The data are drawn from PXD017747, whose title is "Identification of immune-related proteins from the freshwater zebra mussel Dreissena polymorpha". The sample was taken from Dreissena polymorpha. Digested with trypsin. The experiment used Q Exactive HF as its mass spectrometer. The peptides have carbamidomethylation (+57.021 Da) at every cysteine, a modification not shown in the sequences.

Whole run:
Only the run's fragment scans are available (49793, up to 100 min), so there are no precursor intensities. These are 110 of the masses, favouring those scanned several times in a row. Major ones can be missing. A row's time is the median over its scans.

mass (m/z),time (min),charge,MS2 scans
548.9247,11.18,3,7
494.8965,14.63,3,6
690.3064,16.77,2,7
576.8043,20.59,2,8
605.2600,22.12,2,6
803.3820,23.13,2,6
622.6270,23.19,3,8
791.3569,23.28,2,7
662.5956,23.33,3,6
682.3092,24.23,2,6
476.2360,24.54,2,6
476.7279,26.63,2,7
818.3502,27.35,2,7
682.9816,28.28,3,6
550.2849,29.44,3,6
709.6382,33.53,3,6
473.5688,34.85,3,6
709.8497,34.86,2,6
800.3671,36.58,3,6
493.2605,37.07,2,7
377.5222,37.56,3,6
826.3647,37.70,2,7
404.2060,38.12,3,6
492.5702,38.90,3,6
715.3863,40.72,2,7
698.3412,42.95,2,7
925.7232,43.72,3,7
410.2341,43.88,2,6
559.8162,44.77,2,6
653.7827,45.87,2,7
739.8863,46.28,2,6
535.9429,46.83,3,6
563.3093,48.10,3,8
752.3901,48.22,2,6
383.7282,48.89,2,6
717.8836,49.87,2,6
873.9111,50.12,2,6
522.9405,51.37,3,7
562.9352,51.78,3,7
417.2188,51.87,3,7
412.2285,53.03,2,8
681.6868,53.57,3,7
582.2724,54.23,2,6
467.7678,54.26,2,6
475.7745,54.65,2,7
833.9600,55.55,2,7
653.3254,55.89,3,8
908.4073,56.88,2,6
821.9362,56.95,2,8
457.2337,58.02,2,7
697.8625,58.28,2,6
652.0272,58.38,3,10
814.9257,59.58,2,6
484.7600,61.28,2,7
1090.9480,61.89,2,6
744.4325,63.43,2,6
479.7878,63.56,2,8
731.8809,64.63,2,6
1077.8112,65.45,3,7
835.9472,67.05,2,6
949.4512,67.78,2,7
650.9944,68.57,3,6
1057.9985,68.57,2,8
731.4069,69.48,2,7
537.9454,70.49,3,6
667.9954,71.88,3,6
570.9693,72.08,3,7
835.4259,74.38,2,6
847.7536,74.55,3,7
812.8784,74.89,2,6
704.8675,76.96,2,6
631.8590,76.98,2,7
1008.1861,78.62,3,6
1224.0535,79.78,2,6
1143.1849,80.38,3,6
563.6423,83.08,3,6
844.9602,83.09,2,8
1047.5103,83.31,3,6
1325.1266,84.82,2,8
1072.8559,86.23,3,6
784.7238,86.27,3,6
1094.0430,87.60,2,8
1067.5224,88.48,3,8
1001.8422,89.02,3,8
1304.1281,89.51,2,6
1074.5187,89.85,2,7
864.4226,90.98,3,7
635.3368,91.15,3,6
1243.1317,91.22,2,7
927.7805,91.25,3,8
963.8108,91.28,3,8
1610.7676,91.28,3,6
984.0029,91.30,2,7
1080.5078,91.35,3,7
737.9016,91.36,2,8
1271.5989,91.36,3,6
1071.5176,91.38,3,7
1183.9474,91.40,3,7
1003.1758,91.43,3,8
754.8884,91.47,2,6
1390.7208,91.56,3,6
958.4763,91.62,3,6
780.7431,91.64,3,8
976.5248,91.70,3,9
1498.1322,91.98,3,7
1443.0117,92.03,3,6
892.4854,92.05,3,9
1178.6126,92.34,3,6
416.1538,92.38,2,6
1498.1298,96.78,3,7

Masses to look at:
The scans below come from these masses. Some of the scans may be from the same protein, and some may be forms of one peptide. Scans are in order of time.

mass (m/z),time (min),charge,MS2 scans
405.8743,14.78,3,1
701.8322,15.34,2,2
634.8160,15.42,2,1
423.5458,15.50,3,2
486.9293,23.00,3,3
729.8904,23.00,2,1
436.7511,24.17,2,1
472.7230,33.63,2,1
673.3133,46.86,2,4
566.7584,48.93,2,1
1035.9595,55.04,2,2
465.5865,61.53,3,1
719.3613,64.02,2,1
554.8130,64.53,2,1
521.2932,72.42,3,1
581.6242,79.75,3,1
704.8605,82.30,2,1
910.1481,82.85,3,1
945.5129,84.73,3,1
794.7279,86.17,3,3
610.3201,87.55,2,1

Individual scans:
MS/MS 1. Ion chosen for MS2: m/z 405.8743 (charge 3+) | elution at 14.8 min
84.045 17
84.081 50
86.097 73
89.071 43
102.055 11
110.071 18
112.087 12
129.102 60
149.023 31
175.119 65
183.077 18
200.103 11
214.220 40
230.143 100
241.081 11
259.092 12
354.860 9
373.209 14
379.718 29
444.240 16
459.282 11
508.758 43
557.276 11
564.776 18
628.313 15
Proposed sequence: AQEEIADQRR (prob. 99%)
Protein: FERM domain-containing protein (DPMN_055454, A0A9D4CQT9)
Fragment annotation: immonium E-H2O 84.045 | immonium L/I 86.097 | immonium E 102.055 | immonium R-NH3 112.087 | y(1) 175.119 | b(2)-NH3 183.077 | b(2) 200.103 | y(3)^2 230.143 | int(EE-H2O) 241.081 | int(EE) 259.092 | y(6)^2 379.718 | y(7)^2 444.240 | y(3) 459.282 | y(8)^2 508.758 | y(4)-NH3 557.276 | y(5)-NH3 628.313

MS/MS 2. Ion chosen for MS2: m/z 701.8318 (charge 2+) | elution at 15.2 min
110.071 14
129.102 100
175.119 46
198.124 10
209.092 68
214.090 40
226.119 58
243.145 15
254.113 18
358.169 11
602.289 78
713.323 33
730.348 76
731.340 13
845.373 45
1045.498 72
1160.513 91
Proposed sequence: NKDSLDQPSQDR (prob. 99%)
Protein: Uncharacterized protein (DPMN_083582, A0A9D3YCQ3)
Fragment annotation: y(1) 175.119 | b(2)-NH3 226.119 | b(2) 243.145 | b(3) 358.169 | y(5) 602.289 | y(6)-NH3 713.323 | y(6) 730.348 | y(7) 845.373 | y(9) 1045.498 | y(10) 1160.513

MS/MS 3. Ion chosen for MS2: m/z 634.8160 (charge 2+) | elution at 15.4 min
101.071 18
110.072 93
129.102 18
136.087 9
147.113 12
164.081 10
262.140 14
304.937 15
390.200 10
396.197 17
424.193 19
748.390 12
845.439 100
Proposed sequence: ASQHPSLSAQDK (prob. 90%)
Protein: Uncharacterized protein (DPMN_083582, A0A9D3YCQ3)
Fragment annotation: immonium Q 101.071 | immonium H 110.072 | y(1)-H2O 129.102 | y(1) 147.113 | y(2) 262.140 | y(3) 390.200 | a(4) 396.197 | b(4) 424.193 | y(7) 748.390 | y(8) 845.439

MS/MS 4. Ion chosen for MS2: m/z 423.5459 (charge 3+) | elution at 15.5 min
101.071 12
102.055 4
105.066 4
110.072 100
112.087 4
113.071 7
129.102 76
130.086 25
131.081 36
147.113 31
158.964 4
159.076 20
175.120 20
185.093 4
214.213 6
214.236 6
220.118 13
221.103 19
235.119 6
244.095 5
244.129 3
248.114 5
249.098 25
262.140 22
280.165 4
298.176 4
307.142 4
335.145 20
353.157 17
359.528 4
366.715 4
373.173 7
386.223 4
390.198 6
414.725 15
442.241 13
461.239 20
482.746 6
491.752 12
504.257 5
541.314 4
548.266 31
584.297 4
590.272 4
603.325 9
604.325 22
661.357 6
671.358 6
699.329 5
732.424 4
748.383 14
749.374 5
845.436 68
Same neutral mass as scan 3, in a different charge state and at about the same time. Shared peaks include scan 3's y(1), y(2), y(3), y(7) and y(8).
Proposed sequence: ASQHPSLSAQDK (prob. 99%)
Protein: Uncharacterized protein (DPMN_083582, A0A9D3YCQ3)
Fragment annotation: immonium Q 101.071 | immonium H 110.072 | y(1)-H2O 129.102 | y(1)-NH3 130.086 | a(2) 131.081 | y(1) 147.113 | b(2) 159.076 | int(PS) 185.093 | int(HP) 235.119 | int(QD) 244.095 | y(2)-H2O 244.129 | y(2) 262.140 | int(PSL-H2O) 280.165 | int(PSL) 298.176 | int(SQH-H2O) 335.145 | int(SQH) 353.157 | y(3)-NH3 373.173 | y(3) 390.198 | y(4) 461.239 | y(9)-H2O^2 482.746 | y(9)^2 491.752 | y(5) 548.266 | b(6)-H2O 590.272 | y(6) 661.357 | y(7) 748.383 | y(8) 845.436

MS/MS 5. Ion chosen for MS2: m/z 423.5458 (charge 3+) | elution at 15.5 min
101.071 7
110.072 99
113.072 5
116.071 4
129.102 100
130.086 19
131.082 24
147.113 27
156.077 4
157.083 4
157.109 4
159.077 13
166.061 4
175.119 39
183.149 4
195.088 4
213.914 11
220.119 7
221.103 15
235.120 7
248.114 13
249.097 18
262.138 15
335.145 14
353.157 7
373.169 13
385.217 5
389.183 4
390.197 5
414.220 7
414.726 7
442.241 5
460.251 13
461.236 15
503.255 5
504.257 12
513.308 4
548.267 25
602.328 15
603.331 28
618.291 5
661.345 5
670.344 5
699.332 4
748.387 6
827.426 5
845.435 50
The same precursor as scan 4 and at about the same time. The peaks in common include that scan's y(1), y(2), y(3), y(4), y(5), y(6), y(7) and y(8).
Proposed sequence: ASQHPSLSAQDK (prob. 99%)
Protein: Uncharacterized protein (DPMN_083582, A0A9D3YCQ3)
Fragment annotation: immonium Q 101.071 | immonium H 110.072 | y(1)-H2O 129.102 | y(1)-NH3 130.086 | a(2) 131.082 | y(1) 147.113 | b(2) 159.077 | int(HP) 235.120 | y(2) 262.138 | int(SQH-H2O) 335.145 | int(SQH) 353.157 | y(3)-NH3 373.169 | y(3) 390.197 | y(8)-H2O^2 414.220 | y(8)-H2O^2 13C 414.726 | y(4) 461.236 | b(10)^2 504.257 | y(5) 548.267 | y(6) 661.345 | y(7) 748.387 | y(8)-H2O 827.426 | y(8) 845.435

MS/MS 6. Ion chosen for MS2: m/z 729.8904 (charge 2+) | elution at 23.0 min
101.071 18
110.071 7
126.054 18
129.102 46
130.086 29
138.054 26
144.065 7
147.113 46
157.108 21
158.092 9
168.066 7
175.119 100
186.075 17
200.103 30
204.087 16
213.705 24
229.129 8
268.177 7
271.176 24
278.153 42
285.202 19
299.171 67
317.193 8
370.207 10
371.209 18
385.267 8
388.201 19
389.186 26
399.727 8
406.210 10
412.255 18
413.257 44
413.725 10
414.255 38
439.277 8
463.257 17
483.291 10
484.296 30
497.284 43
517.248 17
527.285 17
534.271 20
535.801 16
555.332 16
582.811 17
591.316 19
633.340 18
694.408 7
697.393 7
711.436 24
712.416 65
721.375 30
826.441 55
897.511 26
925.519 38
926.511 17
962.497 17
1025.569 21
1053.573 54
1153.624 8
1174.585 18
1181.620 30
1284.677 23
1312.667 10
Proposed sequence: RKPDSIEVQQMK (prob. 99%)
Protein: FERM domain-containing protein (DPMN_055454, A0A9D4CQT9)
Fragment annotation: immonium Q 101.071 | y(1)-H2O 129.102 | y(1)-NH3 130.086 | y(1) 147.113 | b(2)-NH3 268.177 | y(2) 278.153 | b(2) 285.202 | y(3)-H2O 388.201 | y(3)-NH3 389.186 | y(3) 406.210 | b(7)^2 413.725 | b(8)^2 463.257 | b(4) 497.284 | y(4)-NH3 517.248 | b(9)^2 527.285 | y(4) 534.271 | b(10)-NH3^2 582.811 | b(10)^2 591.316 | y(5) 633.340 | b(6) 697.393 | prec-NH3^2 721.375 | b(7) 826.441 | a(8) 897.511 | b(8) 925.519 | y(8) 962.497 | a(9) 1025.569 | b(9) 1053.573 | a(10) 1153.624 | y(10) 1174.585 | b(10) 1181.620 | y(11)-H2O 1284.677 | b(11) 1312.667

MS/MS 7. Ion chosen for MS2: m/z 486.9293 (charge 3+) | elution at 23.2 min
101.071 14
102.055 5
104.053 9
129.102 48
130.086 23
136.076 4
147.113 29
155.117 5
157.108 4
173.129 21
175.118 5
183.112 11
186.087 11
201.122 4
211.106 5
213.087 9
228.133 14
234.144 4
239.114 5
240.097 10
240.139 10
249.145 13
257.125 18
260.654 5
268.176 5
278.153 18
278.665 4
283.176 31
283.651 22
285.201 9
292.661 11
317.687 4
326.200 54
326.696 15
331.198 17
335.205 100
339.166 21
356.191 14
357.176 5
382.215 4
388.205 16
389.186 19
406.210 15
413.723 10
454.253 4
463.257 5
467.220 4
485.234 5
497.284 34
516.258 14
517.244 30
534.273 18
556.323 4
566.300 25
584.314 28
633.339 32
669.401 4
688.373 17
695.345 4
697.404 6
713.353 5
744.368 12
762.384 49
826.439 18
Same neutral mass as scan 6, in a different charge state and at about the same time. The peaks in common include scan 6's b(7), b(7)^2, b(8)^2, y(1), y(2), y(3), y(4) and y(5).
Proposed sequence: RKPDSIEVQQMK (prob. 99%)
Protein: FERM domain-containing protein (DPMN_055454, A0A9D4CQT9)
Fragment annotation: immonium Q 101.071 | immonium E 102.055 | immonium M 104.053 | y(1)-H2O 129.102 | y(1)-NH3 130.086 | y(1) 147.113 | int(SI-CO) 173.129 | int(SI-H2O) 183.112 | int(SI) 201.122 | int(PD) 213.087 | int(VQ) 228.133 | b(4)-H2O^2 240.139 | b(4)^2 249.145 | int(QQ) 257.125 | b(2)-NH3 268.176 | y(2) 278.153 | b(2) 285.201 | b(5)^2 292.661 | int(EVQ-H2O) 339.166 | int(VQQ) 356.191 | int(EVQ) 357.176 | y(3)-NH3 389.186 | y(3) 406.210 | b(7)^2 413.723 | b(8)-H2O^2 454.253 | b(8)^2 463.257 | int(EVQQ) 485.234 | b(4) 497.284 | y(4)-H2O 516.258 | y(4)-NH3 517.244 | y(4) 534.273 | a(5) 556.323 | b(5)-H2O 566.300 | b(5) 584.314 | y(5) 633.339 | a(6) 669.401 | b(6) 697.404 | y(6)-H2O 744.368 | y(6) 762.384 | b(7) 826.439

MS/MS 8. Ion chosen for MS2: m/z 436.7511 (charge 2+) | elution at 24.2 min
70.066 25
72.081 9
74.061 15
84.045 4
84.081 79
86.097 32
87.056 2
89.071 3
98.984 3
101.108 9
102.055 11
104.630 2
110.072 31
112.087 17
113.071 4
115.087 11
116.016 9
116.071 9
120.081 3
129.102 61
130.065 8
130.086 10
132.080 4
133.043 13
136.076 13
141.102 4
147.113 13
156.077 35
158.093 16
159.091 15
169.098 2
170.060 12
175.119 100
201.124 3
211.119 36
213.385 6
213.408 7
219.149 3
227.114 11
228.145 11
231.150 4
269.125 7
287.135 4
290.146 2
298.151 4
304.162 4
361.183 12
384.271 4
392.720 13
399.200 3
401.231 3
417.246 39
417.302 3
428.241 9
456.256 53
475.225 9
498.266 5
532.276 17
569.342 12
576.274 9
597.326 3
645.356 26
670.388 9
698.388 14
Proposed sequence: ARLDIER (prob. 99%)
Protein: FERM domain-containing protein (DPMN_055454, A0A9D4CQT9)
Fragment annotation: immonium E-H2O 84.045 | immonium L/I 86.097 | immonium E 102.055 | immonium R-NH3 112.087 | y(1)-NH3 158.093 | y(1) 175.119 | b(2)-NH3 211.119 | b(2) 228.145 | y(2)-NH3 287.135 | y(2) 304.162 | y(6)-NH3^2 392.720 | y(6)^2 401.231 | y(3) 417.246 | prec-NH3^2 428.241 | b(4) 456.256 | y(4) 532.276 | b(5) 569.342 | y(5) 645.356 | a(6) 670.388 | b(6) 698.388

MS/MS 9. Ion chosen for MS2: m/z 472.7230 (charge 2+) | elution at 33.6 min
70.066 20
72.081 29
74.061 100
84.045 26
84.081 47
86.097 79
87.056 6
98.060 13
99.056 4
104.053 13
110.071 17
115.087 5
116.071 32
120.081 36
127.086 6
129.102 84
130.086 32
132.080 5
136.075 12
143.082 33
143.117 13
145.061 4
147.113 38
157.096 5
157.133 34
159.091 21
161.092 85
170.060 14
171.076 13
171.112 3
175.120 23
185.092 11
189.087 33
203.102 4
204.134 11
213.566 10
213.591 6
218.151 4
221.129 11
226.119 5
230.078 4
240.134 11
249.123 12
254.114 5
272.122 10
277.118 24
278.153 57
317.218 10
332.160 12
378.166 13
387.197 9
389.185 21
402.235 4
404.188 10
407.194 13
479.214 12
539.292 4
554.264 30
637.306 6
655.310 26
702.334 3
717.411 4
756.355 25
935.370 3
Proposed sequence: TSTTFEMK (prob. 99%)
Protein: Alpha-2-macroglobulin bait region domain-containing protein (DPMN_036569, A0A9D4MBR8)
Fragment annotation: a(1) 74.061 | immonium E-H2O 84.045 | immonium K-NH3 84.081 | immonium M 104.053 | immonium F 120.081 | y(1)-H2O 129.102 | y(1)-NH3 130.086 | y(1) 147.113 | a(2) 161.092 | b(2)-H2O 171.076 | int(TT-H2O) 185.092 | b(2) 189.087 | int(TT) 203.102 | int(TF-CO) 221.129 | int(TF) 249.123 | b(3)-H2O 272.122 | int(FE) 277.118 | y(2) 278.153 | int(TFE) 378.166 | y(3)-H2O 389.185 | y(3) 407.194 | int(TTFE) 479.214 | y(4) 554.264 | y(5)-H2O 637.306 | y(5) 655.310 | y(6) 756.355

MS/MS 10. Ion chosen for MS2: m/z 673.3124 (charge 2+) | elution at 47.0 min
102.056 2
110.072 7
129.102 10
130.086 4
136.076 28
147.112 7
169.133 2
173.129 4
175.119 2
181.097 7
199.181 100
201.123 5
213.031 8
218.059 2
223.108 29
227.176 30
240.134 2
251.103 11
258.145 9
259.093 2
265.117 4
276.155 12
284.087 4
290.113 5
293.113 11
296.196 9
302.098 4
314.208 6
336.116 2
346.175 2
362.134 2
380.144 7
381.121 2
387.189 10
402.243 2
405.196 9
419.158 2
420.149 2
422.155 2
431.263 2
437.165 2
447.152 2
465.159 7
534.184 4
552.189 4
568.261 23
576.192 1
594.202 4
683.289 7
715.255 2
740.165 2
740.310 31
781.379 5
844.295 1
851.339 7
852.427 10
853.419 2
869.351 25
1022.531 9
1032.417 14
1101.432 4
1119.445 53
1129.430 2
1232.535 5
Proposed sequence: LLSYEGDYEEK (prob. 99%)
Protein: Alpha-2-macroglobulin bait region domain-containing protein (DPMN_036569, A0A9D4MBR8)
Fragment annotation: immonium E 102.056 | y(1)-H2O 129.102 | y(1)-NH3 130.086 | immonium Y 136.076 | y(1) 147.112 | int(LS-CO) 173.129 | a(2) 199.181 | int(LS) 201.123 | int(SY-CO) 223.108 | b(2) 227.176 | int(SY) 251.103 | y(2)-H2O 258.145 | int(EE) 259.093 | int(YE-CO) 265.117 | y(2) 276.155 | int(EGD-H2O) 284.087 | int(YE) 293.113 | b(3)-H2O 296.196 | int(EGD) 302.098 | b(3) 314.208 | int(GDY) 336.116 | int(SYE-H2O) 362.134 | int(SYE) 380.144 | y(3)-H2O 387.189 | y(3) 405.196 | int(YEE) 422.155 | int(SYEG) 437.165 | int(YEGD) 465.159 | y(4) 568.261 | y(5) 683.289 | y(6) 740.310 | y(7)-H2O 851.339 | y(7) 869.351 | y(8) 1032.417 | y(9)-H2O 1101.432 | y(9) 1119.445 | y(10) 1232.535
Likely co-fragmented peptide: YCGIAYTDQVR, 2+, precursor 673.31. Ions: y(1) 175.119 | b(3) 381.121 | y(3) 402.243 | y(6) 781.379 | y(9) 1022.531

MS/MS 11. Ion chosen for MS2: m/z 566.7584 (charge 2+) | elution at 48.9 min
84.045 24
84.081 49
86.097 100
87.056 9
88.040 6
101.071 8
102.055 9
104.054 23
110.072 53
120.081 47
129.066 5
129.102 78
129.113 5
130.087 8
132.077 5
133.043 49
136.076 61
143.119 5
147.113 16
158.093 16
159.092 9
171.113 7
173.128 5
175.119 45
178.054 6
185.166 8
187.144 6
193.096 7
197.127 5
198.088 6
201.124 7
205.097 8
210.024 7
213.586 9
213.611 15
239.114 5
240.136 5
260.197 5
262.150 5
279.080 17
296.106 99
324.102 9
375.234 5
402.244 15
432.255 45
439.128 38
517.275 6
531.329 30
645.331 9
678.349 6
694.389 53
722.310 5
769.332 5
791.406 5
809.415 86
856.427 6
Proposed sequence: CYDYVGLSR (prob. 99%)
Protein: Di-N-acetylchitobiase (DPMN_062221, A0A9D4HJ44)
Fragment annotation: immonium L/I 86.097 | immonium D 88.040 | immonium R 129.113 | a(1) 133.043 | immonium Y 136.076 | int(GL-CO) 143.119 | y(1)-NH3 158.093 | int(GL) 171.113 | int(LS-CO) 173.128 | y(1) 175.119 | int(LS) 201.124 | y(2) 262.150 | a(2) 296.106 | b(2) 324.102 | y(3) 375.234 | y(4) 432.255 | b(3) 439.128 | y(5) 531.329 | y(6) 694.389 | y(7)-H2O 791.406 | y(7) 809.415

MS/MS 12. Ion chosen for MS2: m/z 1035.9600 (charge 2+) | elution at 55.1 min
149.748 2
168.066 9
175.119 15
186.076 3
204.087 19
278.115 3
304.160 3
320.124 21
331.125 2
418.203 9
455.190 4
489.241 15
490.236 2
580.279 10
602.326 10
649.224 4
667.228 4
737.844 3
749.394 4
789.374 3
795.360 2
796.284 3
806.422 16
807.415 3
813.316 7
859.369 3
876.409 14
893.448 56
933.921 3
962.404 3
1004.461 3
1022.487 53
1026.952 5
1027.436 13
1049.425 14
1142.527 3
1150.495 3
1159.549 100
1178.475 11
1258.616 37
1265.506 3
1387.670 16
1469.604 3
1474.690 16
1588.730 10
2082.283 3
Proposed sequence: FGDYNSEVHESGFLANER (prob. 99%)
Protein: FERM domain-containing protein (DPMN_055454, A0A9D4CQT9)
Fragment annotation: y(1) 175.119 | int(YN) 278.115 | y(2) 304.160 | b(3) 320.124 | int(NSE) 331.125 | y(3) 418.203 | y(4) 489.241 | y(10)^2 580.279 | y(5) 602.326 | b(6)-NH3 667.228 | y(13)^2 737.844 | y(6) 749.394 | b(7)-NH3 796.284 | y(7) 806.422 | b(7) 813.316 | y(15)^2 876.409 | y(8) 893.448 | y(16)^2 933.921 | y(9) 1022.487 | prec-H2O^2 1026.952 | prec-NH3^2 1027.436 | b(9) 1049.425 | y(10)-NH3 1142.527 | y(10) 1159.549 | b(10) 1178.475 | y(11) 1258.616 | b(11) 1265.506 | y(12) 1387.670 | b(13) 1469.604 | y(13) 1474.690 | y(14) 1588.730

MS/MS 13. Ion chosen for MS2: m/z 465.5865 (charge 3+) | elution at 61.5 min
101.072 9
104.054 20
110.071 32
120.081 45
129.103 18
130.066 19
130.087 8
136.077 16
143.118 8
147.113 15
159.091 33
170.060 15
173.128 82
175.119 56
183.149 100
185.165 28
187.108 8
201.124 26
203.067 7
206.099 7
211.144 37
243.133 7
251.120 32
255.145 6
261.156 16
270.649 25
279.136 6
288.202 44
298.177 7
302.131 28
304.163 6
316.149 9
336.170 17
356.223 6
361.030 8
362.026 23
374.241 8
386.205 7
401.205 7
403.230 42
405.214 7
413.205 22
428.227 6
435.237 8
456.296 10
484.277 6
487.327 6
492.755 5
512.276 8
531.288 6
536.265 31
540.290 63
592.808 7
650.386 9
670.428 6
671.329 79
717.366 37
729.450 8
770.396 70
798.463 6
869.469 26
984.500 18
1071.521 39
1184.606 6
Proposed sequence: IPLSDVVMHVER (prob. 99%)
Protein: Tyrosine-protein kinase (DPMN_115108, A0A9D4QTG2)
Fragment annotation: immonium M 104.054 | immonium H 110.071 | int(LS-CO) 173.128 | y(1) 175.119 | a(2) 183.149 | int(LS) 201.124 | int(SD) 203.067 | b(2) 211.144 | y(4)^2 270.649 | int(PLS) 298.177 | y(2) 304.163 | int(LSD) 316.149 | y(5)^2 336.170 | y(3)-NH3 386.205 | int(SDVV) 401.205 | y(3) 403.230 | int(PLSD) 413.205 | y(7)^2 435.237 | y(8)^2 492.755 | y(9)^2 536.265 | y(4) 540.290 | y(10)^2 592.808 | y(5) 671.329 | y(6) 770.396 | y(7) 869.469 | y(8) 984.500 | y(9) 1071.521 | y(10) 1184.606

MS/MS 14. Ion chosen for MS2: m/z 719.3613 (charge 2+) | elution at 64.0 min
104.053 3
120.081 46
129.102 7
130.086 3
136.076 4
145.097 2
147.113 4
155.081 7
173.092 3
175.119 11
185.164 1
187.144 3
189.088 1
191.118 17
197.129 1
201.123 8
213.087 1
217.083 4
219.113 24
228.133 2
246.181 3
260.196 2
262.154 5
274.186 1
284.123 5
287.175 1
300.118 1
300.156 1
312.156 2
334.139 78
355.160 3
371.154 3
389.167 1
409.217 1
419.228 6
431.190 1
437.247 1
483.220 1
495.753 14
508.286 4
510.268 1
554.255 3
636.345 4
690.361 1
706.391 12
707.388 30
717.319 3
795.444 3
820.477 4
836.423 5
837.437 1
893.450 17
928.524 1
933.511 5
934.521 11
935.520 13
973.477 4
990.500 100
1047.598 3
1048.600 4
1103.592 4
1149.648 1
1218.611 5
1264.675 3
Proposed sequence: FADLPGEAQAYVR isolated at M+1 (prob. 99%)
Protein: Adenylosuccinate synthetase (DPMN_101528, A0A9D4R8E1)
Fragment annotation: immonium F 120.081 | immonium Y 136.076 | int(PG) 155.081 | y(1) 175.119 | a(2) 191.118 | b(2) 219.113 | y(2) 274.186 | int(PGE) 284.123 | int(ADL) 300.156 | b(3) 334.139 | int(PGEA) 355.160 | y(3) 437.247 | int(PGEAQ) 483.220 | y(9)^2 495.753 | y(4) 508.286 | int(PGEAQA) 554.255 | y(5) 636.345 | y(6)-NH3 690.361 | y(6) 707.388 | y(7) 836.423 | y(8) 893.450 | y(9)-NH3 973.477 | y(9) 990.500 | y(10) 1103.592 | y(11) 1218.611

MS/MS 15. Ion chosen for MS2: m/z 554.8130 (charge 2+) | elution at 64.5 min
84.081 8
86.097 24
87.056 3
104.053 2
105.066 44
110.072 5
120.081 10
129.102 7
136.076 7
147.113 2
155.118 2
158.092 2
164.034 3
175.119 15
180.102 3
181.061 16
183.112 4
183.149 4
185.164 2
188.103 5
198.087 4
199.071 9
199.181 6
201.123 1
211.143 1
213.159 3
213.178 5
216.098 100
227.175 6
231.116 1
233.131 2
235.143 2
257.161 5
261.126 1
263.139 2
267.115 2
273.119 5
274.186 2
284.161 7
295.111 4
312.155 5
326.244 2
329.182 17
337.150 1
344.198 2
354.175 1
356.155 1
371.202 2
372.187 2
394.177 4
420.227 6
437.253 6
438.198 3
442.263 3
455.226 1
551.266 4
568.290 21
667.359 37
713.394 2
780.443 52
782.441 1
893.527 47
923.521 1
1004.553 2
Proposed sequence: SQILVMYVR (prob. 99%)
Protein: Alpha-2-macroglobulin bait region domain-containing protein (DPMN_036569, A0A9D4MBR8)
Fragment annotation: immonium L/I 86.097 | immonium M 104.053 | immonium Y 136.076 | y(1)-NH3 158.092 | y(1) 175.119 | int(LV-CO) 185.164 | a(2) 188.103 | b(2)-H2O 198.087 | b(2)-NH3 199.071 | int(IL-CO) 199.181 | int(LV) 213.159 | b(2) 216.098 | int(IL) 227.175 | int(VM) 231.116 | int(YV-CO) 235.143 | y(2)-NH3 257.161 | int(YV) 263.139 | int(MY-CO) 267.115 | y(2) 274.186 | int(MY) 295.111 | b(3)-NH3 312.155 | int(ILV) 326.244 | b(3) 329.182 | int(LVM) 344.198 | int(VMY) 394.177 | y(3)-NH3 420.227 | y(3) 437.253 | b(4) 442.263 | y(4)-NH3 551.266 | y(4) 568.290 | y(5) 667.359 | y(6) 780.443 | y(7) 893.527 | y(8)-NH3 1004.553

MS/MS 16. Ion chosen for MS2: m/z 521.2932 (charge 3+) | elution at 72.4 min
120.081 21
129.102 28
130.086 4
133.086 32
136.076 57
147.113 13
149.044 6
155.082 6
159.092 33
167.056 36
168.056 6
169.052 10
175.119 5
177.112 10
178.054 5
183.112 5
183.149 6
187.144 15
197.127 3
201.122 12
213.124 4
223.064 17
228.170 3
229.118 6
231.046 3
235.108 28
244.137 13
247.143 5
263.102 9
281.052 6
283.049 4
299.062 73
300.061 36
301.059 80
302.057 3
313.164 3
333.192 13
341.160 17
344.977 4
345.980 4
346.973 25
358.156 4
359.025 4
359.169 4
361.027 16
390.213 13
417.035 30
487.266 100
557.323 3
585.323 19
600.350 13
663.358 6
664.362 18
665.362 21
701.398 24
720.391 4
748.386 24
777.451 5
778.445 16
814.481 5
Proposed sequence: KVEVEYLTLPGWK (prob. 99%)
Protein: Adenylosuccinate synthetase (DPMN_101528, A0A9D4R8E1)
Fragment annotation: y(1)-H2O 129.102 | y(1)-NH3 130.086 | immonium Y 136.076 | y(1) 147.113 | immonium W 159.092 | b(2) 228.170 | y(4)^2 244.137 | y(2) 333.192 | int(PGW) 341.160 | y(3) 390.213 | y(4) 487.266 | b(5) 585.323 | y(5) 600.350 | y(6) 701.398 | a(6) 720.391 | b(6) 748.386 | y(7) 814.481

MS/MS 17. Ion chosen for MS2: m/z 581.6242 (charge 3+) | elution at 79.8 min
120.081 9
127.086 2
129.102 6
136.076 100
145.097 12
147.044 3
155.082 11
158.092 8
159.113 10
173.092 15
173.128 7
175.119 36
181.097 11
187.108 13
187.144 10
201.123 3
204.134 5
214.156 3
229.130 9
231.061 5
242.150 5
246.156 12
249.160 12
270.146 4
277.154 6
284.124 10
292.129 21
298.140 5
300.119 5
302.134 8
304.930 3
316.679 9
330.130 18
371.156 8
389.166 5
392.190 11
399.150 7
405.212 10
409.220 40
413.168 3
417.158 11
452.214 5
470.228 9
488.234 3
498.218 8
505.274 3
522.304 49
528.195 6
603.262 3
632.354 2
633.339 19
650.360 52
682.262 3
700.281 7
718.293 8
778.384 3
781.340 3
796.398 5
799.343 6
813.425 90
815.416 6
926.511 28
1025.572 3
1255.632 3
Proposed sequence: ATESVDDVIYQIYAR (prob. 99%)
Protein: Alpha-2-macroglobulin bait region domain-containing protein (DPMN_036569, A0A9D4MBR8)
Fragment annotation: immonium Y 136.076 | a(2) 145.097 | b(2)-H2O 155.082 | y(1)-NH3 158.092 | int(SV-CO) 159.113 | b(2) 173.092 | y(1) 175.119 | int(SV) 187.108 | int(QI-CO) 214.156 | y(2)-NH3 229.130 | int(DD) 231.061 | int(QI) 242.150 | y(2) 246.156 | int(IY-CO) 249.160 | int(IY) 277.154 | b(3)-H2O 284.124 | int(YQ) 292.129 | b(3) 302.134 | int(VDD) 330.130 | b(4)-H2O 371.156 | b(4) 389.166 | y(3)-NH3 392.190 | int(IYQ) 405.212 | y(3) 409.220 | b(5)-H2O 470.228 | b(5) 488.234 | y(4)-NH3 505.274 | y(4) 522.304 | b(6) 603.262 | y(5)-NH3 633.339 | y(5) 650.360 | b(7)-H2O 700.281 | b(7) 718.293 | y(6)-NH3 796.398 | b(8)-H2O 799.343 | y(6) 813.425 | y(7) 926.511 | y(8) 1025.572 | y(10) 1255.632

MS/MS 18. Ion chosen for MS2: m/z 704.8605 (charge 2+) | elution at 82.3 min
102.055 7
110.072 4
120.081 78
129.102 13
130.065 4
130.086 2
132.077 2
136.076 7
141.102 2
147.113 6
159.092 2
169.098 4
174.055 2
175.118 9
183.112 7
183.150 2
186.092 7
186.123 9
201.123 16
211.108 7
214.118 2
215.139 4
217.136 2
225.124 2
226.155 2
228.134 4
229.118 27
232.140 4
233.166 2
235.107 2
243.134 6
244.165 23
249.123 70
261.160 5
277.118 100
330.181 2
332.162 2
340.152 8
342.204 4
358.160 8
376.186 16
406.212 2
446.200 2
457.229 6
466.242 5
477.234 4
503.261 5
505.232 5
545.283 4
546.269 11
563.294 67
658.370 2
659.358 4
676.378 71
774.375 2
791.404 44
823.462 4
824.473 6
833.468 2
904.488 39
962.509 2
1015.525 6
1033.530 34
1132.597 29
Proposed sequence: FEVELDLPSFGR (prob. 70%) or FEVEIDLPSFGR (prob. 25%)
Protein: Alpha-2-macroglobulin bait region domain-containing protein (DPMN_036569, A0A9D4MBR8)
Fragment annotation, taking the likeliest candidate: immonium E 102.055 | immonium F 120.081 | y(1) 175.118 | int(EV-CO) 201.123 | int(EV-H2O) 211.108 | int(EL-CO) 215.139 | int(EL-H2O) 225.124 | int(EV) 229.118 | y(2) 232.140 | int(SF) 235.107 | int(EL) 243.134 | a(2) 249.123 | b(2) 277.118 | y(6)-NH3^2 330.181 | int(PSF) 332.162 | int(EVE-H2O) 340.152 | int(VEL) 342.204 | int(EVE) 358.160 | b(3) 376.186 | int(VELD) 457.229 | y(4) 466.242 | a(4) 477.234 | b(4) 505.232 | y(5)-H2O 545.283 | y(5)-NH3 546.269 | y(5) 563.294 | y(6)-H2O 658.370 | y(6) 676.378 | y(7)-NH3 774.375 | y(7) 791.404 | y(8) 904.488 | y(9)-H2O 1015.525 | y(9) 1033.530 | y(10) 1132.597

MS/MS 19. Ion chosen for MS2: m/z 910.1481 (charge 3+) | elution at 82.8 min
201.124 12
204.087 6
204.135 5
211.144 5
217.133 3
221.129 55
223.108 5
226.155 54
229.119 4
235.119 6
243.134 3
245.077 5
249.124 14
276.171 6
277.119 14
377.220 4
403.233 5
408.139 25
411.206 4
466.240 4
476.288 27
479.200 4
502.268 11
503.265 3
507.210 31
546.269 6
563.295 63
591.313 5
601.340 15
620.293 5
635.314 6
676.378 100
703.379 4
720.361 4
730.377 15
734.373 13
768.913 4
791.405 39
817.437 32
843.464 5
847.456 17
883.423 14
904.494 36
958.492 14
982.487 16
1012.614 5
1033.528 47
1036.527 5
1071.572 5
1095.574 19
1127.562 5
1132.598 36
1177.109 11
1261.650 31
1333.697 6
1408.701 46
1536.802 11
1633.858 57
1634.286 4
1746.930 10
Proposed sequence: TFKVDEYVLPKFEVELDLPSFGR (prob. 70%) or TFKVDEYVLPKFEVEIDLPSFGR (prob. 25%)
Protein: Alpha-2-macroglobulin bait region domain-containing protein (DPMN_036569, A0A9D4MBR8)
Fragment annotation, taking the likeliest candidate: int(EV-CO) 201.124 | int(LP) 211.144 | a(2) 221.129 | int(PK) 226.155 | int(EV) 229.119 | int(EL) 243.134 | int(DE) 245.077 | b(2) 249.124 | int(FK) 276.171 | int(FE) 277.119 | b(3) 377.220 | int(DEY) 408.139 | y(4) 466.240 | b(4) 476.288 | int(PKFE) 502.268 | int(VDEY) 507.210 | y(5)-NH3 546.269 | y(5) 563.295 | b(5) 591.313 | y(6) 676.378 | b(6) 720.361 | int(PKFEVE) 730.377 | y(13)^2 768.913 | y(7) 791.405 | y(14)^2 817.437 | b(7) 883.423 | y(8) 904.494 | b(8) 982.487 | y(9) 1033.528 | b(9) 1095.574 | y(10) 1132.598 | y(11) 1261.650 | y(12) 1408.701 | y(13) 1536.802 | y(14) 1633.858 | y(15) 1746.930

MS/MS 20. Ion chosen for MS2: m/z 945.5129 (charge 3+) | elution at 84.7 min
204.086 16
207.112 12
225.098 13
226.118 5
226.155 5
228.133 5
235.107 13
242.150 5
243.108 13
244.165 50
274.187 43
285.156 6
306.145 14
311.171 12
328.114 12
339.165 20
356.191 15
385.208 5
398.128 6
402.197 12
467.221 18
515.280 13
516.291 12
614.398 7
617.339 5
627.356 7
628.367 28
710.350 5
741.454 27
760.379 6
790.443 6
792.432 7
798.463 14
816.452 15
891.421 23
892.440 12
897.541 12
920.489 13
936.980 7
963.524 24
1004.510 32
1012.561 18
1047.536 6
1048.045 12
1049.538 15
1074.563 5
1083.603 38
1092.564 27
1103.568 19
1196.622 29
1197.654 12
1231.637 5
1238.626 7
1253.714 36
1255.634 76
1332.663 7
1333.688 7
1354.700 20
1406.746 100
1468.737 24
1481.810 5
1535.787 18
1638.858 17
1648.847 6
Proposed sequence: KGTDLLLGVDALGLNVYEFSDRLTPK (prob. 99%)
Protein: FERM domain-containing protein (DPMN_055454, A0A9D4CQT9)
Fragment annotation: int(FS-CO) 207.112 | y(2)-H2O 226.155 | int(LN) 228.133 | int(FS) 235.107 | int(ALG) 242.150 | y(2) 244.165 | int(GLN) 285.156 | int(LGVD) 385.208 | b(4) 402.197 | b(5) 515.280 | y(5) 614.398 | b(13)^2 627.356 | b(6) 628.367 | b(7) 741.454 | b(16)^2 790.443 | b(8) 798.463 | y(7) 816.452 | b(9) 897.541 | y(8) 963.524 | b(10) 1012.561 | y(19)^2 1047.536 | y(19)^2 13C 1048.045 | y(9)-H2O 1074.563 | b(11) 1083.603 | y(9) 1092.564 | b(13) 1253.714 | y(10) 1255.634 | y(11) 1354.700 | y(12) 1468.737 | y(14) 1638.858

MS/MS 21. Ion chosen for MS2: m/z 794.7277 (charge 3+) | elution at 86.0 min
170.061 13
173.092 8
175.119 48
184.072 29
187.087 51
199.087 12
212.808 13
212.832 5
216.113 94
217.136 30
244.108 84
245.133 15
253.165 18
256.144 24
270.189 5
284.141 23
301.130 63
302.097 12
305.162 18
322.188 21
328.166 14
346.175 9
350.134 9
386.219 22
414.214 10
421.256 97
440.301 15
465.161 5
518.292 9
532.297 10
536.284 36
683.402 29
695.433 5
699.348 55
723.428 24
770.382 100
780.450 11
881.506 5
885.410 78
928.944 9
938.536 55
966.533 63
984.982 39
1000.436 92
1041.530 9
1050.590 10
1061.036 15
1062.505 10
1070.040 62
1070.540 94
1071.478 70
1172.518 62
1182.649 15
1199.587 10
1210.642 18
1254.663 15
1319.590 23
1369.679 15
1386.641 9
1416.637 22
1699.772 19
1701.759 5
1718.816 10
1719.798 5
Proposed sequence: GWGIIRPWPFTADDAYDVFR (prob. 75%)
Fragment annotation: int(TA) 173.092 | y(1) 175.119 | a(2) 216.113 | b(2) 244.108 | int(PW-CO) 256.144 | int(PW) 284.141 | b(3) 301.130 | int(ADD) 302.097 | y(2)-NH3 305.162 | y(2) 322.188 | int(PFT-H2O) 328.166 | int(PFT) 346.175 | int(DAY) 350.134 | a(4) 386.219 | b(4) 414.214 | y(3) 421.256 | int(GIIR) 440.301 | int(DDAY) 465.161 | b(9)^2 532.297 | y(4) 536.284 | b(6) 683.402 | y(5) 699.348 | y(6) 770.382 | b(7) 780.450 | y(7) 885.410 | a(8) 938.536 | b(8) 966.533 | y(16)^2 984.982 | y(8) 1000.436 | y(17)^2 1041.530 | y(18)-H2O^2 1061.036 | y(18)^2 1070.040 | y(18)^2 13C 1070.540 | y(9) 1071.478 | y(10) 1172.518 | b(10) 1210.642 | y(11) 1319.590 | y(12) 1416.637 | y(14) 1699.772

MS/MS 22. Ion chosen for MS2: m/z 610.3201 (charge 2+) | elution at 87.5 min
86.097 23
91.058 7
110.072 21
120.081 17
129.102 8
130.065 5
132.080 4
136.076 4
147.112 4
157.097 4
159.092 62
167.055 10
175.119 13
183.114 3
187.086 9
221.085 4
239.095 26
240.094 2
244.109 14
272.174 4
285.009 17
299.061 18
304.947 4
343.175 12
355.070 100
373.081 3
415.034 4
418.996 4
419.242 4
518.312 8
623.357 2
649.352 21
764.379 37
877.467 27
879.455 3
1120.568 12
Proposed sequence: VGWLDMVMLR (prob. 99%)
Protein: Adenylosuccinate synthetase (DPMN_101528, A0A9D4R8E1)
Fragment annotation: immonium L/I 86.097 | a(2) 129.102 | b(2) 157.097 | immonium W 159.092 | y(1) 175.119 | int(GW) 244.109 | b(3) 343.175 | y(3) 419.242 | y(4) 518.312 | y(5) 649.352 | y(6) 764.379 | y(7) 877.467 | y(9) 1120.568

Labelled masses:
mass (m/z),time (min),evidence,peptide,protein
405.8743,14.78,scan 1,AQEEIADQRR,FERM domain-containing protein (A0A9D4CQT9)
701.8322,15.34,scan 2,NKDSLDQPSQDR,Uncharacterized protein (A0A9D3YCQ3)
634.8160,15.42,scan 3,ASQHPSLSAQDK,Uncharacterized protein (A0A9D3YCQ3)
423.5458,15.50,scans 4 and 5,ASQHPSLSAQDK,Uncharacterized protein (A0A9D3YCQ3)
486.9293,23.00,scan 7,RKPDSIEVQQMK,FERM domain-containing protein (A0A9D4CQT9)
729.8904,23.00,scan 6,RKPDSIEVQQMK,FERM domain-containing protein (A0A9D4CQT9)
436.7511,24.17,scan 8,ARLDIER,FERM domain-containing protein (A0A9D4CQT9)
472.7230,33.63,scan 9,TSTTFEMK,Alpha-2-macroglobulin bait region domain-containing protein (A0A9D4MBR8)
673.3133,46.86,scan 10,LLSYEGDYEEK,Alpha-2-macroglobulin bait region domain-containing protein (A0A9D4MBR8)
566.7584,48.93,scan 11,CYDYVGLSR,Di-N-acetylchitobiase (A0A9D4HJ44)
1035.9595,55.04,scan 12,FGDYNSEVHESGFLANER,FERM domain-containing protein (A0A9D4CQT9)
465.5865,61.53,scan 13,IPLSDVVMHVER,Tyrosine-protein kinase (A0A9D4QTG2)
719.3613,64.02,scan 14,FADLPGEAQAYVR isolated at M+1,Adenylosuccinate synthetase (A0A9D4R8E1)
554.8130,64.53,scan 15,SQILVMYVR,Alpha-2-macroglobulin bait region domain-containing protein (A0A9D4MBR8)
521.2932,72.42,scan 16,KVEVEYLTLPGWK,Adenylosuccinate synthetase (A0A9D4R8E1)
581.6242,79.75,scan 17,ATESVDDVIYQIYAR,Alpha-2-macroglobulin bait region domain-containing protein (A0A9D4MBR8)
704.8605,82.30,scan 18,FEVELDLPSFGR (I or L uncertain),Alpha-2-macroglobulin bait region domain-containing protein (A0A9D4MBR8)
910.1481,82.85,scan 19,TFKVDEYVLPKFEVELDLPSFGR (I or L uncertain),Alpha-2-macroglobulin bait region domain-containing protein (A0A9D4MBR8)
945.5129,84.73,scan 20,KGTDLLLGVDALGLNVYEFSDRLTPK,FERM domain-containing protein (A0A9D4CQT9)
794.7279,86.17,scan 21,GWGIIRPWPFTADDAYDVFR (uncertain),-
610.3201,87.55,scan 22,VGWLDMVMLR,Adenylosuccinate synthetase (A0A9D4R8E1)

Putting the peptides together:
- Scans 1, 6, 7, 8, 12 and 20: 5 peptides of FERM domain-containing protein (DPMN_055454, A0A9D4CQT9). These scans cover residues 134-151, 212-237, 295-306, 321-327 and 378-387 of its 566 residues.
- Scans 2, 3, 4 and 5: 2 peptides of Uncharacterized protein (DPMN_083582, A0A9D3YCQ3). These scans cover residues 174-185 and 228-239 of its 284 residues.
- Scans 9, 10, 15, 17, 18 and 19: 6 peptides of Alpha-2-macroglobulin bait region domain-containing protein (DPMN_036569, A0A9D4MBR8). These scans cover residues 206-239, 284-291, 503-517 and 547-555 of its 619 residues.
- Scans 14, 16 and 22: 3 peptides of Adenylosuccinate synthetase (DPMN_101528, A0A9D4R8E1). These scans cover residues 364-373, 424-436 and 445-457 of its 483 residues.